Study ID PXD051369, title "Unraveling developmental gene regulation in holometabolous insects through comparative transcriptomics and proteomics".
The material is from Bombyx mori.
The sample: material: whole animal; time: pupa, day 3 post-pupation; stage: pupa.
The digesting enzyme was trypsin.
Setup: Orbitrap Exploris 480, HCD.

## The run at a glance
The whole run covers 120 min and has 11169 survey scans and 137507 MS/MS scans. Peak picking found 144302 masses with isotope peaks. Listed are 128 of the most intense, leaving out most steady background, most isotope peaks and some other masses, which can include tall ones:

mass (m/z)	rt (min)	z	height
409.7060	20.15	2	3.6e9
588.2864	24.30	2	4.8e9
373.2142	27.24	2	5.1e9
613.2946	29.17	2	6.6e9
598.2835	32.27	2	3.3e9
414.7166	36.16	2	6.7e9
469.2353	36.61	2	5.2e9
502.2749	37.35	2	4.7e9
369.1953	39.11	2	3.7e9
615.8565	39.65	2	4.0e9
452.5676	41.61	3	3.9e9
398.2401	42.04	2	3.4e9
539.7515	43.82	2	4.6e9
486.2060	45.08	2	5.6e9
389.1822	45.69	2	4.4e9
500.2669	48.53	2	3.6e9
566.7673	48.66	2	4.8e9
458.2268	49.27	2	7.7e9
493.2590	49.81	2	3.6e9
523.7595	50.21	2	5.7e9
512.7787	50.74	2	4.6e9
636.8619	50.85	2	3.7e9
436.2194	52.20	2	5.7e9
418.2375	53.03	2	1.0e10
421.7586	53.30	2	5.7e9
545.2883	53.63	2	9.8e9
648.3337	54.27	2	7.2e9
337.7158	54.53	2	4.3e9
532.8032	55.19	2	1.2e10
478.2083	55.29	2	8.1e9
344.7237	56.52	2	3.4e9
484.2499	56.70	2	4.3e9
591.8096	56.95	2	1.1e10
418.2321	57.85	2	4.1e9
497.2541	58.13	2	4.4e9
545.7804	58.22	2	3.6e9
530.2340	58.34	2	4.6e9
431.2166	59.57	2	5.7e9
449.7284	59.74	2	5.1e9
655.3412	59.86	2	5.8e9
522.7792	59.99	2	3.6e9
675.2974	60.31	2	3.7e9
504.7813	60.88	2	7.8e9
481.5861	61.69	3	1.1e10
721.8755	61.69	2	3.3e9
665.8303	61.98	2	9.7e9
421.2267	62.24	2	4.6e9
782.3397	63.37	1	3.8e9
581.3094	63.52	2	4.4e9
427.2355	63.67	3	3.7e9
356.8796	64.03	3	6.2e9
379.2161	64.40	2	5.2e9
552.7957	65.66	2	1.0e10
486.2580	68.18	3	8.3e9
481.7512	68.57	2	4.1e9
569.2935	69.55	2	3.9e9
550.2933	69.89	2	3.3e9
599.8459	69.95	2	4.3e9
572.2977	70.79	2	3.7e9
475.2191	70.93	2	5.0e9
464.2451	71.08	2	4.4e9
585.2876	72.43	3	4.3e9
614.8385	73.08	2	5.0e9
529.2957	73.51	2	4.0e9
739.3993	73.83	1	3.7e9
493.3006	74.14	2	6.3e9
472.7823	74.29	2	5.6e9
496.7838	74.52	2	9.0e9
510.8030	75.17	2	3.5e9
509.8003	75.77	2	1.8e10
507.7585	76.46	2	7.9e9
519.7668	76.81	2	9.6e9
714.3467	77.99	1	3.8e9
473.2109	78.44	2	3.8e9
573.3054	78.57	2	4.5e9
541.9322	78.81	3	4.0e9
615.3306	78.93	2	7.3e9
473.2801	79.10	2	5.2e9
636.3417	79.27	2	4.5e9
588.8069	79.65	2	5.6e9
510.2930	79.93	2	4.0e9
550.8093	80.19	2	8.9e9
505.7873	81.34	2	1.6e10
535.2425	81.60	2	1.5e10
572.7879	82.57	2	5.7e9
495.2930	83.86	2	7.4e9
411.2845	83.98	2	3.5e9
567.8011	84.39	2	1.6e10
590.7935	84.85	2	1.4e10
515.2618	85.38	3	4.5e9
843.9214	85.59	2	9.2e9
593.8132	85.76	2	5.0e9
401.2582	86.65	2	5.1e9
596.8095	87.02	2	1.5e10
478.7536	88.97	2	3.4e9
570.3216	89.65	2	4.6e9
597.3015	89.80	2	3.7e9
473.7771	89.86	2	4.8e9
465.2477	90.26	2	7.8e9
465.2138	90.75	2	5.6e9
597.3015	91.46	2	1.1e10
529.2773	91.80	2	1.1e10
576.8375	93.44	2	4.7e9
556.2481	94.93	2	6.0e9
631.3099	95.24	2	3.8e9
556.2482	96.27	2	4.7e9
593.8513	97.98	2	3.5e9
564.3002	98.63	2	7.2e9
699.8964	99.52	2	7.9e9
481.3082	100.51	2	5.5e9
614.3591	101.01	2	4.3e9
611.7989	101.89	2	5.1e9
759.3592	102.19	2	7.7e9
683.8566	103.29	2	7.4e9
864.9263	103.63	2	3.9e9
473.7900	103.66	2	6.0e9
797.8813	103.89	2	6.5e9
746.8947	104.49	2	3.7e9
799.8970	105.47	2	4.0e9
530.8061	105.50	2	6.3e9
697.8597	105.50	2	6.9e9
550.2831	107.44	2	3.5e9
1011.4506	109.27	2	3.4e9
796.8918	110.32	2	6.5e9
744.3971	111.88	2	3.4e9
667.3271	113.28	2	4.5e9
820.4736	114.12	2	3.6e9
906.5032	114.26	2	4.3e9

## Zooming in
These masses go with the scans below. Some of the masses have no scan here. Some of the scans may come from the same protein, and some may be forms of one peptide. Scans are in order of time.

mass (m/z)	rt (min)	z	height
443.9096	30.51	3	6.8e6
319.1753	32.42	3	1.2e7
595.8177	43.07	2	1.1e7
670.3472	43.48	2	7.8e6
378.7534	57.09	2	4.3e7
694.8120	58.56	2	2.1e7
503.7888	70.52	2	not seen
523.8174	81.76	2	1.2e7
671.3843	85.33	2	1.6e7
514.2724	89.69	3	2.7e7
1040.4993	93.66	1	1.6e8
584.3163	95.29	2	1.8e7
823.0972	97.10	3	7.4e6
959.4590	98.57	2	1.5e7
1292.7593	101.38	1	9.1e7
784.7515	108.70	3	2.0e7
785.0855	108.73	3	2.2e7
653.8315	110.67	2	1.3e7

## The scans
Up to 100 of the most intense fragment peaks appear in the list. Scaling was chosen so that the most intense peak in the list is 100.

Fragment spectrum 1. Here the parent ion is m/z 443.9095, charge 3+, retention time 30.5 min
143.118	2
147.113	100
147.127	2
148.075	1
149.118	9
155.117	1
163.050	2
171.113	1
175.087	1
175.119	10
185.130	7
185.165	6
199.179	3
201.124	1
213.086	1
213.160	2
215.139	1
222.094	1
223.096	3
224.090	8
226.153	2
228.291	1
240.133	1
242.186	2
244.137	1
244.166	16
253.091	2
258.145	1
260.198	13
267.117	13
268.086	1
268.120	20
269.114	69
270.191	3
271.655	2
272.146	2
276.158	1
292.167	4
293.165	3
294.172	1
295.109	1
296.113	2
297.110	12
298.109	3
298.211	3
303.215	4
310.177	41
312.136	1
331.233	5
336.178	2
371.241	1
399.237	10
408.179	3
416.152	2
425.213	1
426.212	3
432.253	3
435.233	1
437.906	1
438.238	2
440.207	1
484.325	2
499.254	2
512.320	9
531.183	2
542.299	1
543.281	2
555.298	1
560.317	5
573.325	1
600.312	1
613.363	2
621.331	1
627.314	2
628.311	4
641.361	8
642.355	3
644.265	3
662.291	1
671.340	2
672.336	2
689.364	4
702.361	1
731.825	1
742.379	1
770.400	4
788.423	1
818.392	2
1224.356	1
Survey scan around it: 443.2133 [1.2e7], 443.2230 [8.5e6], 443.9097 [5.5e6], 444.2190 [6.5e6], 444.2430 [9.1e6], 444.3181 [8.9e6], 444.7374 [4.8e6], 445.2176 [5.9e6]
Matched peaks:
y1	175.119
y2	303.215
y3	432.253
y4	560.317
y5	689.364
y6	818.392
b2	270.191
b3	399.237
b4	512.320
b5	641.361
b6	770.400
y4-H2O	542.299
y4-NH3	543.281
y4-H2O++	271.655
y4-NH3++	272.146
y5-H2O	671.340
y5-NH3	672.336
y5-H2O++	336.178
a3	371.241
a4	484.325
a5	613.363
precursor-H2O+++	437.906
precursor-NH3+++	438.238
Best match: RIELEEQEKR
Conf.: uncertain, 50%
Alternative assignments: RLELEEQEKR (uncertain, 50%)
These differ only by I and L, which have the same mass.
Protein: Titin homolog (A0A8R2R389)

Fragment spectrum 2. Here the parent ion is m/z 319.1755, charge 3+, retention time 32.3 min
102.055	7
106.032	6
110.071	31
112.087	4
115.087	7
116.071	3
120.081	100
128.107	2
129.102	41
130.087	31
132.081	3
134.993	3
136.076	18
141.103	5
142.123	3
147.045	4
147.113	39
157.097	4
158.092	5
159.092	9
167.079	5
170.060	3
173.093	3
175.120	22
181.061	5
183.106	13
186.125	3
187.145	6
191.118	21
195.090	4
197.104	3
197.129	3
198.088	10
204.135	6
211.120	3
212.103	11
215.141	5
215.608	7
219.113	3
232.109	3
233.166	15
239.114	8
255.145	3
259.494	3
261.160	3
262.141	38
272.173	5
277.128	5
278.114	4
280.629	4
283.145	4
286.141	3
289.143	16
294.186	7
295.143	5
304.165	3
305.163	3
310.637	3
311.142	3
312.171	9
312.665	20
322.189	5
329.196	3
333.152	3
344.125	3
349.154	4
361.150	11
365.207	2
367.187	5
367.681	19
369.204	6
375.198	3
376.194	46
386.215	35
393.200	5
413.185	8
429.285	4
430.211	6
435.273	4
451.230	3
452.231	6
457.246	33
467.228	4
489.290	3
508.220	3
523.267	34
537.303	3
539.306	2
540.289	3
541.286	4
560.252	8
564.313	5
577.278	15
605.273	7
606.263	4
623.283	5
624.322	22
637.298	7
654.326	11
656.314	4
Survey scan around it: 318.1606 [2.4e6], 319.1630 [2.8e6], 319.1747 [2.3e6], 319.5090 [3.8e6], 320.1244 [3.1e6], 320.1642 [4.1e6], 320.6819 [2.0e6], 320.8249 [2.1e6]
Matched peaks:
y1	175.120
y2	272.173
y3	329.196
y4	386.215
y5++	262.141
y6	624.322
y6++	312.665
y7++	369.204
b2	219.113
y1-NH3	158.092
y2-NH3	255.145
y3-NH3	312.171
b6-H2O++	305.163
a2	191.118
internal-GGP	212.103
imm H	110.071
imm R-NH3	112.087
imm F	120.081
Best match: AFITHGGPR
Conf.: secure, 99%
Protein: UDP-glucuronosyltransferase (UGT2, B5AU20)

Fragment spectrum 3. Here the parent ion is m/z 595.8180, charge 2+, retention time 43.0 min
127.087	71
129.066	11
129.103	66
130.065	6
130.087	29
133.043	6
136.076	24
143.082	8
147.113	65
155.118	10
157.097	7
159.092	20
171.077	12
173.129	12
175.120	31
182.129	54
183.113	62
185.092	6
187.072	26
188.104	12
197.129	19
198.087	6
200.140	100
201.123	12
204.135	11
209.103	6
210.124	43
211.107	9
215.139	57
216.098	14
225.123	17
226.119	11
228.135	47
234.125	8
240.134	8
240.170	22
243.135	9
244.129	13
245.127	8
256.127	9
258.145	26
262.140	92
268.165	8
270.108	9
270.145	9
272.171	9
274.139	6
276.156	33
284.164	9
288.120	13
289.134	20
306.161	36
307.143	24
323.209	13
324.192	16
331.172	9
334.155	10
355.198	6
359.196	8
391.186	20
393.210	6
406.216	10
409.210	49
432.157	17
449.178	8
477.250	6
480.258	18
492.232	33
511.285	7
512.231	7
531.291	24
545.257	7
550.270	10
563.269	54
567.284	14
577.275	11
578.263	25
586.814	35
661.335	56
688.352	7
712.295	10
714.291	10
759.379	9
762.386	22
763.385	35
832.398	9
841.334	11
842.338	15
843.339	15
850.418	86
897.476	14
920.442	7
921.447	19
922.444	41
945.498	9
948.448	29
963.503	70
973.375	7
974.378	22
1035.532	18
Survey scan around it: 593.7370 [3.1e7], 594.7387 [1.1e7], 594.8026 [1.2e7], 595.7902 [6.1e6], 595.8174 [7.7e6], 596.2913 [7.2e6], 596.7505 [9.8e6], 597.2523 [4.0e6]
Matched peaks:
y1	147.113
y2	276.156
y3	391.186
y4	492.232
y5	563.269
y7	763.385
y8	850.418
y9	963.503
b2	228.135
y1-H2O	129.103
y1-NH3	130.087
y2-H2O	258.145
y5-H2O	545.257
y9-H2O	945.498
b2-H2O	210.124
b2-NH3	211.107
b3-H2O	323.209
b3-NH3	324.192
b5-H2O	511.285
b9-H2O	897.476
a2	200.140
precursor-H2O++	586.814
internal-ATD-H2O	270.108
internal-ATD	288.120
internal-STVA	359.196
Best match: QVISTVATDEK
Conf.: secure, 99%
Protein: UDP-glucuronosyltransferase (UGT2, B5AU20)
Further peaks fit a co-eluting peptide: ELGETPSAVC(cam)K/2 at m/z 595.79, with b2 243.135, y2 307.143, y3 406.216, y4 477.250, y6 661.335, y7 762.386, y9 948.448

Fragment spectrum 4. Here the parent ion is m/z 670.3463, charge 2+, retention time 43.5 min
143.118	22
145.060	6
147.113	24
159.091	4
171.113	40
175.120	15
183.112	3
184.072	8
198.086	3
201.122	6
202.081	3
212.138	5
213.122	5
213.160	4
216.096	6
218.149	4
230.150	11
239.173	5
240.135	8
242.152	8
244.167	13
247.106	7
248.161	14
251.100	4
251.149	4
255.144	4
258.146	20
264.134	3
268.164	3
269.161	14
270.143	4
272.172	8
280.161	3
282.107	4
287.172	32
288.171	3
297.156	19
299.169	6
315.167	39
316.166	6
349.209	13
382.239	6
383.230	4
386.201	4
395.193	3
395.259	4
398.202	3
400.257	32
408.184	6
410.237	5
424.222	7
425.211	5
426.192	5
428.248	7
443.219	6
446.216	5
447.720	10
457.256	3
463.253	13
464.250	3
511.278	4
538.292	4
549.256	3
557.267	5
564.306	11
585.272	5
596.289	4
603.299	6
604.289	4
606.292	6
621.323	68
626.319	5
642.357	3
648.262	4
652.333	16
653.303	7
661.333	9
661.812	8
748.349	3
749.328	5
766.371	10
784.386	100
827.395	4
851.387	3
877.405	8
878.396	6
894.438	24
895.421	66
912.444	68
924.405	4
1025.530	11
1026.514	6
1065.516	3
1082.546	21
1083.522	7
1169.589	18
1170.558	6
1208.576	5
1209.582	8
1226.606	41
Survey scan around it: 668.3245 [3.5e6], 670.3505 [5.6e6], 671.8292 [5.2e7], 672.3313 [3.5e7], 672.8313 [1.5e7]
Matched peaks:
y1	147.113
y2	248.161
y3	349.209
y4	463.253
y5	564.306
y6	621.323
y7	784.386
y8	912.444
y9	1025.530
y10	1082.546
y11	1169.589
y12	1226.606
b2	171.113
b3	258.146
b4	315.167
b5	428.248
y7-H2O	766.371
y8-H2O	894.438
y8-NH3	895.421
y8-H2O++	447.720
y10-NH3	1065.516
y12-NH3	1209.582
b3-H2O	240.135
b4-H2O	297.156
b5-H2O	410.237
a2	143.118
a3	230.150
a4	287.172
a5	400.257
internal-GS	145.060
internal-GSG-H2O	184.072
internal-GSG	202.081
internal-IQ	242.152
Best match: IGSGIQYGTNTTK
Conf.: secure, 99%
Protein: Ras-related GTP-binding protein 4b (692901, Q2F5W7)

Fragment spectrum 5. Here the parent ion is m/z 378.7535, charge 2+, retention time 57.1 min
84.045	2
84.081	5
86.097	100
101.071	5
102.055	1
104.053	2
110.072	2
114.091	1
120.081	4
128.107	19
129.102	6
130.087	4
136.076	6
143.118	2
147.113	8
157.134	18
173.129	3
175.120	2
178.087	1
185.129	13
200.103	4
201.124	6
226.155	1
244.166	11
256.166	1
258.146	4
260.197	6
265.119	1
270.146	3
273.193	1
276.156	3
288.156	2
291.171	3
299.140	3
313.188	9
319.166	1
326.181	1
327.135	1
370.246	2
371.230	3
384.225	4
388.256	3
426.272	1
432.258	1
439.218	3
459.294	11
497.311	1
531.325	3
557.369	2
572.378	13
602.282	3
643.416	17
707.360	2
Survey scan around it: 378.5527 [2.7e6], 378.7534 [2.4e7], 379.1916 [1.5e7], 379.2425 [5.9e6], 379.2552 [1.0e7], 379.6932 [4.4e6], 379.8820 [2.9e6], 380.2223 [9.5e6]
Matched peaks:
y1	147.113
y2	260.197
y3	388.256
y4	459.294
y5	572.378
y6	643.416
b2	185.129
b5	497.311
y1-H2O	129.102
y1-NH3	130.087
y3-H2O	370.246
y3-NH3	371.230
a2	157.134
internal-AQ	200.103
internal-AIA	256.166
internal-IAQ	313.188
internal-AIAQ	384.225
internal-IAQL	426.272
imm Q-NH3	84.045
imm K-NH3	84.081
imm L/I	86.097
imm Q	101.071
Best match: IAIAQLK
Conf.: probable, 95%
Protein: UDP-glucuronosyltransferase (UGT2, B5AU20)

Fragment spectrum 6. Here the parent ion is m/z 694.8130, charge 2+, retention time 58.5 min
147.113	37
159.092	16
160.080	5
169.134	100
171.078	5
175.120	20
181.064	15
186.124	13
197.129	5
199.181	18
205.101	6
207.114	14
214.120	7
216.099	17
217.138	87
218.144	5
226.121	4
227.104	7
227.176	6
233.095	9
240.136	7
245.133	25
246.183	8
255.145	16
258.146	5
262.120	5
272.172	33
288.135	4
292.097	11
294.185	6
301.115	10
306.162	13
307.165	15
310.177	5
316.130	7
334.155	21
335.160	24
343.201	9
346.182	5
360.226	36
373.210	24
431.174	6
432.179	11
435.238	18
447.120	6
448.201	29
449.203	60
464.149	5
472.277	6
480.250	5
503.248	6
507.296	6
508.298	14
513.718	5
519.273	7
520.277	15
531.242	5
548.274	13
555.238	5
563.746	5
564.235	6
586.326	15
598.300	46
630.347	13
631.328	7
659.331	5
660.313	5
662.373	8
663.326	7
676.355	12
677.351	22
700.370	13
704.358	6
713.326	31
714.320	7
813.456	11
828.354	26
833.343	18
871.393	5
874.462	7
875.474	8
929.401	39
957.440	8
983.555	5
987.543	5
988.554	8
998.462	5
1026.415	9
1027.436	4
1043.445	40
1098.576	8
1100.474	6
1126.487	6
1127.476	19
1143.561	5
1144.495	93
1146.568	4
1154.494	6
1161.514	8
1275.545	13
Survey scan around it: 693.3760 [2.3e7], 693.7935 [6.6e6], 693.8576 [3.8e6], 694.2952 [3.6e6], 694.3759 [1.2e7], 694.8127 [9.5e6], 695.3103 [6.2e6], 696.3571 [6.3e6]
Matched peaks:
y1	175.120
y2	272.172
y3	435.238
y4	598.300
y5	713.326
y6	828.354
y7	929.401
y8	1043.445
y9	1144.495
y10	1275.545
b2	245.133
b3	346.182
y2-NH3	255.145
y8-NH3	1026.415
y8-NH3++	513.718
y9-H2O	1126.487
y9-NH3	1127.476
y9-H2O++	563.746
y9-NH3++	564.235
a2	217.138
Best match: LMTNTDDYYPR
Conf.: secure, 99%
Protein: UDP-glucuronosyltransferase (UGT2, B5AU20)

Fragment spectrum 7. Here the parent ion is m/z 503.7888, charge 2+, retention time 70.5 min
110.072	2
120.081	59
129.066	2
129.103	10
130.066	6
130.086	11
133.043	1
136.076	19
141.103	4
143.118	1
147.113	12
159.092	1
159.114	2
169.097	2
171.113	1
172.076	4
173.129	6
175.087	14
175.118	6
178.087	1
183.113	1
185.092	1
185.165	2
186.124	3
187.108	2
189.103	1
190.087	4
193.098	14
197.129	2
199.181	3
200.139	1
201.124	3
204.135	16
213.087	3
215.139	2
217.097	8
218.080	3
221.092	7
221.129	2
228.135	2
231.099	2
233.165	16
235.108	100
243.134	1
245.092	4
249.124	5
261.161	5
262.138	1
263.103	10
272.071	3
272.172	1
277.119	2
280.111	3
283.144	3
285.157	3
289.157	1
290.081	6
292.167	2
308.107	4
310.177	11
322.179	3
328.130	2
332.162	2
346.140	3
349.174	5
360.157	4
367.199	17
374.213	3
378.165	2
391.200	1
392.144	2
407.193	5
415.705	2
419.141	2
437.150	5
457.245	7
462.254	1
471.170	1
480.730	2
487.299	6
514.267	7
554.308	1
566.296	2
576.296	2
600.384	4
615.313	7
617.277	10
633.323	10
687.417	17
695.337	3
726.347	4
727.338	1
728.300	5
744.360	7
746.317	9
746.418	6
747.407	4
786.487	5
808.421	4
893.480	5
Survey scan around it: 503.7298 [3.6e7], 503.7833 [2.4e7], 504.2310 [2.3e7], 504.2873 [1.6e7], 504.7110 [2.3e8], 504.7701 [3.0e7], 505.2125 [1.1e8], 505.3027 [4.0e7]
Matched peaks:
y1	175.118
y3	374.213
y4	487.299
y5	600.384
y6	687.417
y7	786.487
b2	221.092
b4	407.193
a2	193.098
a3	292.167
imm Y	136.076
Best match: GYVSLLAQR
Conf.: probable, 90%
Protein: UDP-glucuronosyltransferase (UGT2, B5AU20)
Further peaks fit a co-eluting peptide: DFEC(cam)FYK/2 at m/z 504.71, with y1 147.113, b2 263.103, y2 310.177, b3 392.144, y3 457.245, y4 617.277, y5 746.317

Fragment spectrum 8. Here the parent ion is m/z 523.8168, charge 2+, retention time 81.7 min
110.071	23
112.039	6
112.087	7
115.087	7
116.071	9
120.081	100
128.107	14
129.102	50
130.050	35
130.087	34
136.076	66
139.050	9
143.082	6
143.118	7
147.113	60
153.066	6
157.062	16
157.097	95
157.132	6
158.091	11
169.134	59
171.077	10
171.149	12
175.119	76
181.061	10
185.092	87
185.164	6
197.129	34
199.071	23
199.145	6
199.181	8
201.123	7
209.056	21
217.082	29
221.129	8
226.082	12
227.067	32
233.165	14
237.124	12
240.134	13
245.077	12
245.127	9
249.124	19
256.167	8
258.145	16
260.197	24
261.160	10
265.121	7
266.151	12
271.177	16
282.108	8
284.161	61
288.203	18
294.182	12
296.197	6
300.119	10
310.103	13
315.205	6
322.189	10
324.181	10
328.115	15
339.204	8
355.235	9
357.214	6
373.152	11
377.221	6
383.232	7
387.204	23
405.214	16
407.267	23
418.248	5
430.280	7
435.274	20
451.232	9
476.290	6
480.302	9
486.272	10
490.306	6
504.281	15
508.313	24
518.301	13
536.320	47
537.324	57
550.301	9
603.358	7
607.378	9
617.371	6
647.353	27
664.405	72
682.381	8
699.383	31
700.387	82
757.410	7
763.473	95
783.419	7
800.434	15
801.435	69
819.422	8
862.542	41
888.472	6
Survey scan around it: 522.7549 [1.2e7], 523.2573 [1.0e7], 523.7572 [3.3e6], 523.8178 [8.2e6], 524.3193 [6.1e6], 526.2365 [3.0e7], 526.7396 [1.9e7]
Matched peaks:
y1	147.113
y2	260.197
y3	407.267
y4	508.313
y5	607.378
y6	664.405
y7	763.473
y8	862.542
y9++	480.302
b2	185.092
b3	284.161
b4	383.232
y1-H2O	129.102
y1-NH3	130.087
y4-H2O	490.306
b3-H2O	266.151
a2	157.097
a3	256.167
a4	355.235
internal-GVT-H2O	240.134
internal-GVT	258.145
internal-PVV	296.197
internal-VGVT	357.214
internal-GVTF	405.214
imm F	120.081
Best match: SPVVGVTFIK
Conf.: secure, 99%
Protein: UDP-glucuronosyltransferase (UGT2, B5AU20)

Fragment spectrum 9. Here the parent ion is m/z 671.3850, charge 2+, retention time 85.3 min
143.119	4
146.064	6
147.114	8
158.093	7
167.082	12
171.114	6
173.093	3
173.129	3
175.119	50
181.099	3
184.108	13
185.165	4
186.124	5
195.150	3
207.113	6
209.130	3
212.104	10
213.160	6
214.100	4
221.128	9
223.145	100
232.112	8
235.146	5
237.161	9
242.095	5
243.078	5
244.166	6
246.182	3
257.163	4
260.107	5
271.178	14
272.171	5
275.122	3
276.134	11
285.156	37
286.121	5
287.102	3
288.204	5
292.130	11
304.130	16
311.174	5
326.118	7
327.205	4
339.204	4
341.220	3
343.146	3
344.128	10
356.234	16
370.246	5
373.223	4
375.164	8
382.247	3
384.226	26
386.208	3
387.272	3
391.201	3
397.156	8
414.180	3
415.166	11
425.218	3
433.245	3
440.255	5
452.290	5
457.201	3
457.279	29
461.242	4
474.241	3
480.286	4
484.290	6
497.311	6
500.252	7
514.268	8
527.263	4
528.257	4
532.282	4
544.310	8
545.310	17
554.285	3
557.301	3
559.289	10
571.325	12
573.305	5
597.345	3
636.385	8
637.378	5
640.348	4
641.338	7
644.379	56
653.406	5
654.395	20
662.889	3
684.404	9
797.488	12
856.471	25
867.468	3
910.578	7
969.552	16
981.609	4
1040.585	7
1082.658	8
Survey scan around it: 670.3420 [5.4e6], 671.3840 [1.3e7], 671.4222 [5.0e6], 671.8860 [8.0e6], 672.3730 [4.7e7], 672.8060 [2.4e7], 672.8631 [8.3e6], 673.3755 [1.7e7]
Matched peaks:
y1	147.114
y2	246.182
y4	457.279
y5	571.325
y6	684.404
y7	797.488
y8	910.578
y9	981.609
y10	1082.658
b2	260.107
y4-NH3	440.255
b2-H2O	242.095
b2-NH3	243.078
b3-H2O	343.146
b3-NH3	344.128
b4-H2O	414.180
b4-NH3	415.166
b5-H2O	527.263
b5-NH3	528.257
b6-H2O	640.348
b6-NH3	641.338
b8-H2O	867.468
a2	232.112
Best match: QMTALLINPNVK
Conf.: secure, 99%
Protein: UDP-glucuronosyltransferase (UGT2, B5AU20)

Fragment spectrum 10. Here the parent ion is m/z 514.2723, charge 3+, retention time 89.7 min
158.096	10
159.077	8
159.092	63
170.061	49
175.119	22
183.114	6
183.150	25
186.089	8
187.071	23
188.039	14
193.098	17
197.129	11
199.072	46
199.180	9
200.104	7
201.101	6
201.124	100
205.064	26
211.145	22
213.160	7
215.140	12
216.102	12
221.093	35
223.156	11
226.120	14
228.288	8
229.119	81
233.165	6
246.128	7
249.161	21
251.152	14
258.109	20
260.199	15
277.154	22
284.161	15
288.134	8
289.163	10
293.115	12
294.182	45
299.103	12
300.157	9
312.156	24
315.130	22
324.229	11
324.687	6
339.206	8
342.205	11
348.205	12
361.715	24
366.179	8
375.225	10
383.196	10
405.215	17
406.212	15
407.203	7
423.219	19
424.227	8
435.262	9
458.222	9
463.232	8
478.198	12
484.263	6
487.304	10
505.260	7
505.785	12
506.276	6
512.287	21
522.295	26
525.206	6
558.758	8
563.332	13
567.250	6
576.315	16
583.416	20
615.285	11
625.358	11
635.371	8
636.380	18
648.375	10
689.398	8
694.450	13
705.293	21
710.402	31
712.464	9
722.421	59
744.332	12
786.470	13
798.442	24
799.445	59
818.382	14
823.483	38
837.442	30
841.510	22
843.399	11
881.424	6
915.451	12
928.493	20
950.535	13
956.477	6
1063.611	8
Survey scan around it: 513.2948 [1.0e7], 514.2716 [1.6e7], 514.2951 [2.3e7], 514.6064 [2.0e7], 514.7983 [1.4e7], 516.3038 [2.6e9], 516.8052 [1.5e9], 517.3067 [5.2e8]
Matched peaks:
y3	375.225
y4	512.287
y5	625.358
y6	722.421
y6++	361.715
y7	837.442
y8	950.535
y9	1063.611
b2	221.093
b5	478.198
a2	193.098
Best match: YGAGEILDPLHIDK
Conf.: probable, 90%
Protein: UDP-glucuronosyltransferase (UGT2, B5AU20)

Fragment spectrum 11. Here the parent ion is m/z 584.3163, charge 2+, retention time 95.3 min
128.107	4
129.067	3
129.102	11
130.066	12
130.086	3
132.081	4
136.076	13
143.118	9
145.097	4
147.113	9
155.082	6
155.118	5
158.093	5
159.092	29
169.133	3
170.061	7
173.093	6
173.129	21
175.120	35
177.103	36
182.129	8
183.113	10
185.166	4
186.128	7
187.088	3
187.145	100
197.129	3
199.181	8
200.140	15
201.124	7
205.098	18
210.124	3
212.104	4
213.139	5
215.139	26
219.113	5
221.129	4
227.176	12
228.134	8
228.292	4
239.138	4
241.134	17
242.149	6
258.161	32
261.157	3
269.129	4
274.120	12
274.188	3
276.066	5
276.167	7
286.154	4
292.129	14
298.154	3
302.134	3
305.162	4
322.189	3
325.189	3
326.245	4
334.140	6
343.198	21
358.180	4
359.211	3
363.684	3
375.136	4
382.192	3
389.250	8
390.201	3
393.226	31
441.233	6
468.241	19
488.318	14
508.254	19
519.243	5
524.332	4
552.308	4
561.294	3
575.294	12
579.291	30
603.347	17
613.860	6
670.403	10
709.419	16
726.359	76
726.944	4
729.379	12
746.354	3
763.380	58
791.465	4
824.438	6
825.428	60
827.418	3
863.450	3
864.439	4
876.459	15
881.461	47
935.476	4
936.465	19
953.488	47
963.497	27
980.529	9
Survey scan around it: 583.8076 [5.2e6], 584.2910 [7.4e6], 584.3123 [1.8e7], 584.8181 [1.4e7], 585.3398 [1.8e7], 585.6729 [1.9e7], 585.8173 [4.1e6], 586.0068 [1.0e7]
Matched peaks:
y1	175.120
y2	322.189
y3	393.226
y4	508.254
y5	579.291
y6	726.359
y6++	363.684
y7	825.428
y8	953.488
b2	215.139
b3	343.198
y1-NH3	158.093
y2-NH3	305.162
y8-H2O	935.476
y8-NH3	936.465
y8-H2O++	468.241
b2-H2O	197.129
b3-H2O	325.189
a2	187.145
internal-QV-CO	200.140
internal-FA	219.113
internal-QV	228.134
internal-LQ	242.149
internal-FAD	334.140
Best match: TLQVFADAFR
Conf.: probable, 90%
Protein: UDP-glucuronosyltransferase (UGT2, B5AU20)

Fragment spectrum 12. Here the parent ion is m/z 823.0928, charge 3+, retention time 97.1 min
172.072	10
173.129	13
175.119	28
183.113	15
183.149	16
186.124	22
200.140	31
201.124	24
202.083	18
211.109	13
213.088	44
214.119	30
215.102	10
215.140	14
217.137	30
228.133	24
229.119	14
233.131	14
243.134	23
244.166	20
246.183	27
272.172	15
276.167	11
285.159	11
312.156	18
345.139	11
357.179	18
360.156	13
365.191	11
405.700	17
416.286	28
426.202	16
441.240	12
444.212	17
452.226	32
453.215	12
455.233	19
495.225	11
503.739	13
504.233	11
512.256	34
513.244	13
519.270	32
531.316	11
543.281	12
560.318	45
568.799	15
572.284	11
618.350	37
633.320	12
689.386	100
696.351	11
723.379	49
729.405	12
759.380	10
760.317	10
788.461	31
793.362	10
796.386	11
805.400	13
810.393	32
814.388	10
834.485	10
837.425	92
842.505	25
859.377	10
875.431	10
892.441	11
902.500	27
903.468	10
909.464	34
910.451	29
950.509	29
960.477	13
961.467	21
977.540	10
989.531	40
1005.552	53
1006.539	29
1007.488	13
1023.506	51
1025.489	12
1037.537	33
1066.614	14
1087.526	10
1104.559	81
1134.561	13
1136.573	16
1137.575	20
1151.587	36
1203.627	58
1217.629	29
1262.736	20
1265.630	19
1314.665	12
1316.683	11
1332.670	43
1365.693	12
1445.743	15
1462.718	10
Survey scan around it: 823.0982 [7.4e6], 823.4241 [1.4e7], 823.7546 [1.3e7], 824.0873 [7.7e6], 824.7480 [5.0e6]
Matched peaks:
y1	175.119
y2	276.167
y5	560.318
y6	723.379
y7	837.425
y8	950.509
y9	1037.537
y10	1151.587
y12	1365.693
y13	1462.718
b2	172.072
b5	519.270
b7	729.405
b9	1005.552
b11	1217.629
b12	1316.683
b14++	759.380
y3-H2O++	186.124
y5-NH3	543.281
y10-NH3	1134.561
internal-PDV	312.156
internal-PDVN	426.202
Best match: GNPIHPILYPDVNSLNYGNLTR
Conf.: probable, 90%
Protein: UDP-glucuronosyltransferase (UGT2, B5AU20)
Further peaks fit a co-eluting peptide: LNHSPFNVNIEVDSNVASDAVVK/3 at m/z 823.42, with b2 228.133, y2 246.183, b3 365.191, y4 416.286, b4 452.226, y5 531.316, y6 618.350, y7 689.386, b6 696.351, b7 810.393, y9 902.500, b8 909.464, y10 989.531, b9 1023.506, y11 1104.559, y12 1203.627, b11 1265.630, y13 1332.670, y14 1445.743

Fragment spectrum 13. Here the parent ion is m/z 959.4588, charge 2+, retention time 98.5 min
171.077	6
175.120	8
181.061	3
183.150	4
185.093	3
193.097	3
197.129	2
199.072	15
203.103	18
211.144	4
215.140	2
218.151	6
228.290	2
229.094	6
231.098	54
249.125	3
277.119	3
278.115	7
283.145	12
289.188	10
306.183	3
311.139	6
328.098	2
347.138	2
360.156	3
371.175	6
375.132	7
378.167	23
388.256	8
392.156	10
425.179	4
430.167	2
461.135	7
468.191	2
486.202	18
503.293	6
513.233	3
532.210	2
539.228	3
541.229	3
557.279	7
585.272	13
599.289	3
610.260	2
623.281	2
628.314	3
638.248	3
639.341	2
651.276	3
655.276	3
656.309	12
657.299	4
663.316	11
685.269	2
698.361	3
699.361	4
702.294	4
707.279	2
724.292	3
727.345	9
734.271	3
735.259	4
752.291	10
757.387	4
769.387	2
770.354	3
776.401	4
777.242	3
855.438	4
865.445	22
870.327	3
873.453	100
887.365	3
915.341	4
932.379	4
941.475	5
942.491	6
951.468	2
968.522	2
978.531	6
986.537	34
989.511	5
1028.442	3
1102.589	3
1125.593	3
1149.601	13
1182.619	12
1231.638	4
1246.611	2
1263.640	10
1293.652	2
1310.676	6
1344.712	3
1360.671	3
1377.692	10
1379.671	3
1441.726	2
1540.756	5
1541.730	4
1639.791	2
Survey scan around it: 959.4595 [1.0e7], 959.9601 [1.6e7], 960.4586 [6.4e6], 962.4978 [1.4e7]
Matched peaks:
y2	218.151
y3	289.188
y4	388.256
y6	663.316
y7	776.401
y8	873.453
y9	986.537
y10	1149.601
y11	1263.640
y12	1377.692
y13	1540.756
b2	231.098
b3	378.167
b4	541.229
b5	655.276
b7	932.379
y8-H2O	855.438
y9-H2O	968.522
y11-NH3	1246.611
y12-NH3	1360.671
b3-H2O	360.156
b5-NH3	638.248
b6-NH3	752.291
b8-NH3	1028.442
a2	203.103
a4	513.233
internal-LP-CO	183.150
internal-LP	211.144
internal-NN	229.094
internal-EF-CO	249.125
internal-EF	277.119
internal-YN	278.115
internal-FY-CO	283.145
internal-FY	311.139
internal-PLC(cam)	371.175
internal-C(cam)DV	375.132
internal-YNN	392.156
internal-PLC(cam)D	486.202
internal-FYNN	539.228
internal-PLC(cam)DV	585.272
internal-PLC(cam)DVA	656.309
Best match: TEFYNNYLPLC(cam)DVAAK
Conf.: secure, 99%
Protein: UDP-glucuronosyltransferase (UGT2, B5AU20)

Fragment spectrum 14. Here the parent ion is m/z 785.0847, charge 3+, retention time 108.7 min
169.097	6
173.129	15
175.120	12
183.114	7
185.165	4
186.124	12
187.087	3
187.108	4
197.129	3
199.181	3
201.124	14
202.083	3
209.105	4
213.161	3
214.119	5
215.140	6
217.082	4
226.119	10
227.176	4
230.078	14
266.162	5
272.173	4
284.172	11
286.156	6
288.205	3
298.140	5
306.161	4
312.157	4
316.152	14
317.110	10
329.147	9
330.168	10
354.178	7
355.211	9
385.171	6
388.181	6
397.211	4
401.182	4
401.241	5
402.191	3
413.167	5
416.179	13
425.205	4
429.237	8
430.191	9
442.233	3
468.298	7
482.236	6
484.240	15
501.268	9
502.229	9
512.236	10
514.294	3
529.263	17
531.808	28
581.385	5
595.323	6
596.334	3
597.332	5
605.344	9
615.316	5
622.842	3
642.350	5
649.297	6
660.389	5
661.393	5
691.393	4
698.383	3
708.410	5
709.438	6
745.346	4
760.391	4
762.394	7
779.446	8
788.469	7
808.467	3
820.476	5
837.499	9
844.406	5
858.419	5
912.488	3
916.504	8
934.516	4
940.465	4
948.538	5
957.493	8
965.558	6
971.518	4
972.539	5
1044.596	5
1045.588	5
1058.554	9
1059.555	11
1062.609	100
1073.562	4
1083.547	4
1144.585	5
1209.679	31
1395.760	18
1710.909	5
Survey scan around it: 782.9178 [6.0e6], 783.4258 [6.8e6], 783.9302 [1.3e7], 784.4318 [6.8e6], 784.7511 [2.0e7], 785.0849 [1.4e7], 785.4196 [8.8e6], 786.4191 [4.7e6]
Matched peaks:
y2	284.172
y3	355.211
y4	468.298
y5	581.385
y6	709.438
y7	837.499
y8	965.558
y9	1062.609
y9++	531.808
y10	1209.679
y10++	605.344
y11	1395.760
y11++	698.383
y14	1710.909
y15++	912.488
b2	201.124
b3	316.152
b4	430.191
b5	529.263
b6	642.350
b8	858.419
b9	957.493
y2-H2O	266.162
y7-NH3	820.476
y8-NH3	948.538
y9-NH3	1045.588
b2-H2O	183.114
b3-H2O	298.140
b4-NH3	413.167
b5-NH3	512.236
b9-NH3	940.465
a2	173.129
a5	501.268
internal-VI-CO	185.165
internal-NV-CO	186.124
internal-IT-H2O	197.129
internal-LL-CO	199.181
internal-DN-CO	202.083
internal-AH	209.105
internal-VI	213.161
internal-NV	214.119
internal-IT	215.140
internal-TD	217.082
internal-PQ	226.119
internal-LL	227.176
internal-DN	230.078
internal-VW	286.156
internal-ITD-H2O	312.157
internal-SDN	317.110
internal-DNV	329.147
internal-ITD	330.168
internal-PQQ	354.178
internal-DVW	401.182
internal-SDNV	416.179
internal-VITD	429.237
internal-DNVI	442.233
internal-PQQQ	482.236
internal-TDVW	502.229
internal-PQQQL	595.323
internal-PQQQLL	708.410
Best match: LSDNVITDVWFPQQQLLAHK picked at isotope +1
Conf.: secure, 99%
Protein: UDP-glucuronosyltransferase (UGT2, B5AU20)

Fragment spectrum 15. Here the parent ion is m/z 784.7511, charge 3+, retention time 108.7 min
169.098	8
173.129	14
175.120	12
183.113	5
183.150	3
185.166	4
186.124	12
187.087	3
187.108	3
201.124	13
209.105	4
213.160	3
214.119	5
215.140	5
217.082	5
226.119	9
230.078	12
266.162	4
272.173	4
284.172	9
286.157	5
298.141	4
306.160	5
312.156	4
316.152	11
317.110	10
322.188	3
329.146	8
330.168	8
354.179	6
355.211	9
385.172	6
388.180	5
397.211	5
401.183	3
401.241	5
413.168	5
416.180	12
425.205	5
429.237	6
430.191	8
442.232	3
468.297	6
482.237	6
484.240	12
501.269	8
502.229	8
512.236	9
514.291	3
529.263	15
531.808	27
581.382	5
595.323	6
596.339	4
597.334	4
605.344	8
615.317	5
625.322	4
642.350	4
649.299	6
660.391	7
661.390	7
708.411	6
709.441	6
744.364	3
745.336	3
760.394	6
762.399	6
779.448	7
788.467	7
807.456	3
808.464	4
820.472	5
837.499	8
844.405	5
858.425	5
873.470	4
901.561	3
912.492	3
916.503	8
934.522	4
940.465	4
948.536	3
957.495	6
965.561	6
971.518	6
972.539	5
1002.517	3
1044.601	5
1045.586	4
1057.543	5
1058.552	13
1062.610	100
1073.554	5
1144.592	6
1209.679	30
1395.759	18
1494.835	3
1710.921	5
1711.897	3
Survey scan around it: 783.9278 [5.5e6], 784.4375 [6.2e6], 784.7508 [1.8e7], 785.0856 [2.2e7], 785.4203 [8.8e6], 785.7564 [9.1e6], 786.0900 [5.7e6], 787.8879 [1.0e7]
Matched peaks:
y2	284.172
y3	355.211
y4	468.297
y5	581.382
y6	709.441
y7	837.499
y8	965.561
y9	1062.610
y9++	531.808
y10	1209.679
y10++	605.344
y11	1395.759
y12	1494.835
y14	1710.921
y15++	912.492
b2	201.124
b3	316.152
b4	430.191
b5	529.263
b6	642.350
b8	858.425
b9	957.495
y2-H2O	266.162
y7-NH3	820.472
y8-NH3	948.536
y9-NH3	1045.586
b2-H2O	183.113
b3-H2O	298.141
b4-NH3	413.168
b5-NH3	512.236
b6-NH3	625.322
b9-NH3	940.465
a2	173.129
a5	501.269
internal-VI-CO	185.166
internal-NV-CO	186.124
internal-AH	209.105
internal-VI	213.160
internal-NV	214.119
internal-IT	215.140
internal-TD	217.082
internal-PQ	226.119
internal-DN	230.078
internal-VW	286.157
internal-ITD-H2O	312.156
internal-SDN	317.110
internal-LAH	322.188
internal-DNV	329.146
internal-ITD	330.168
internal-PQQ	354.179
internal-DVW	401.183
internal-SDNV	416.180
internal-VITD	429.237
internal-DNVI	442.232
internal-PQQQ	482.237
internal-TDVW	502.229
internal-PQQQL	595.323
internal-PQQQLL	708.411
Best match: LSDNVITDVWFPQQQLLAHK
Conf.: secure, 99%
Protein: UDP-glucuronosyltransferase (UGT2, B5AU20)

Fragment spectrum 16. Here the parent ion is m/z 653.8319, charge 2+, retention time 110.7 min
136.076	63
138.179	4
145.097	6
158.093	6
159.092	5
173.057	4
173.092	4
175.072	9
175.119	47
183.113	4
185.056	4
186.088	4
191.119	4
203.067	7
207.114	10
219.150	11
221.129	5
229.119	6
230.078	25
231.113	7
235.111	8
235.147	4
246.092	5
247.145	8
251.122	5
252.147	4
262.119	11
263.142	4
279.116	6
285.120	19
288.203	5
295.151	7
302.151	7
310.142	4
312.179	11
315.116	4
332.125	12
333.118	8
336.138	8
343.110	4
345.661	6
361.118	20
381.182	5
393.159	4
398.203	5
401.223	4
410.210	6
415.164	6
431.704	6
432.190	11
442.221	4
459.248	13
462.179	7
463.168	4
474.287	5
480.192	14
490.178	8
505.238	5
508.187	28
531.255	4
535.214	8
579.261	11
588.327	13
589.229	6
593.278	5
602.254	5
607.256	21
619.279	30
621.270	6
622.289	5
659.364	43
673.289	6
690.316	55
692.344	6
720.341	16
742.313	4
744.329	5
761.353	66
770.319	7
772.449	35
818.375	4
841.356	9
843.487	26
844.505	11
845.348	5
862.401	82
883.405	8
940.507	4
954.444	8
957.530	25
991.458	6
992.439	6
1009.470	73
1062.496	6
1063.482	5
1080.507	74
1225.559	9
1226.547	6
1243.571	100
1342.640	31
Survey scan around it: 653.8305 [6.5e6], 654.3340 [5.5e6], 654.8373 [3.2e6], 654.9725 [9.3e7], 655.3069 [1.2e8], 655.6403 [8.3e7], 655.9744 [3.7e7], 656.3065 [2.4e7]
Matched peaks:
y1	175.119
y2	288.203
y3	474.287
y4	588.327
y5	659.364
y6	772.449
y7	843.487
y8	957.530
b2	203.067
b5	535.214
y1-NH3	158.093
y8-NH3	940.507
b2-H2O	185.056
b3-H2O	332.125
a2	175.072
imm W	159.092
Best match: DSFNALANWLR
Conf.: secure, 99%
Protein: Ras-related GTP-binding protein 4b (692901, Q2F5W7)

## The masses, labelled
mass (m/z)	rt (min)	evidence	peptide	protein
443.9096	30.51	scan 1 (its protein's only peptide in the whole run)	RIELEEQEKR (I or L uncertain)	Titin homolog (A0A8R2R389) (rests on one peptide)
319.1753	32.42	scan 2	AFITHGGPR	UGT2
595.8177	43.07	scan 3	QVISTVATDEK	UGT2
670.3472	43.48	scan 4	IGSGIQYGTNTTK	Ras-related GTP-binding protein 4b (Q2F5W7)
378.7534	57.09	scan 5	IAIAQLK	UGT2
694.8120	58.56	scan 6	LMTNTDDYYPR	UGT2
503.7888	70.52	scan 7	GYVSLLAQR	UGT2
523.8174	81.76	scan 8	SPVVGVTFIK	UGT2
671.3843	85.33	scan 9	QMTALLINPNVK	UGT2
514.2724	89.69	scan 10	YGAGEILDPLHIDK	UGT2
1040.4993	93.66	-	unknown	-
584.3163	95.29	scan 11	TLQVFADAFR	UGT2
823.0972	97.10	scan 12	GNPIHPILYPDVNSLNYGNLTR	UGT2
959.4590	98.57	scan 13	TEFYNNYLPLC(cam)DVAAK	UGT2
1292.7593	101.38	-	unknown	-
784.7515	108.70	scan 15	LSDNVITDVWFPQQQLLAHK	UGT2
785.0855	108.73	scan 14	LSDNVITDVWFPQQQLLAHK picked at isotope +1	UGT2
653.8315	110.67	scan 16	DSFNALANWLR	Ras-related GTP-binding protein 4b (Q2F5W7)

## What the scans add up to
- Scans 2, 3, 5, 6, 7, 8, 9, 10, 11, 12, 13, 14 and 15: 12 peptides of UDP-glucuronosyltransferase (UGT2, B5AU20). These scans cover residues 41-49, 90-100, 111-117, 120-131, 172-193, 208-223, 307-316, 334-353, 357-365, 396-409, 414-424 and 465-474 of its 525 residues.
- Scans 4 and 16: 2 peptides of Ras-related GTP-binding protein 4b (692901, Q2F5W7). These scans cover residues 94-104 and 183-195 of its 214 residues.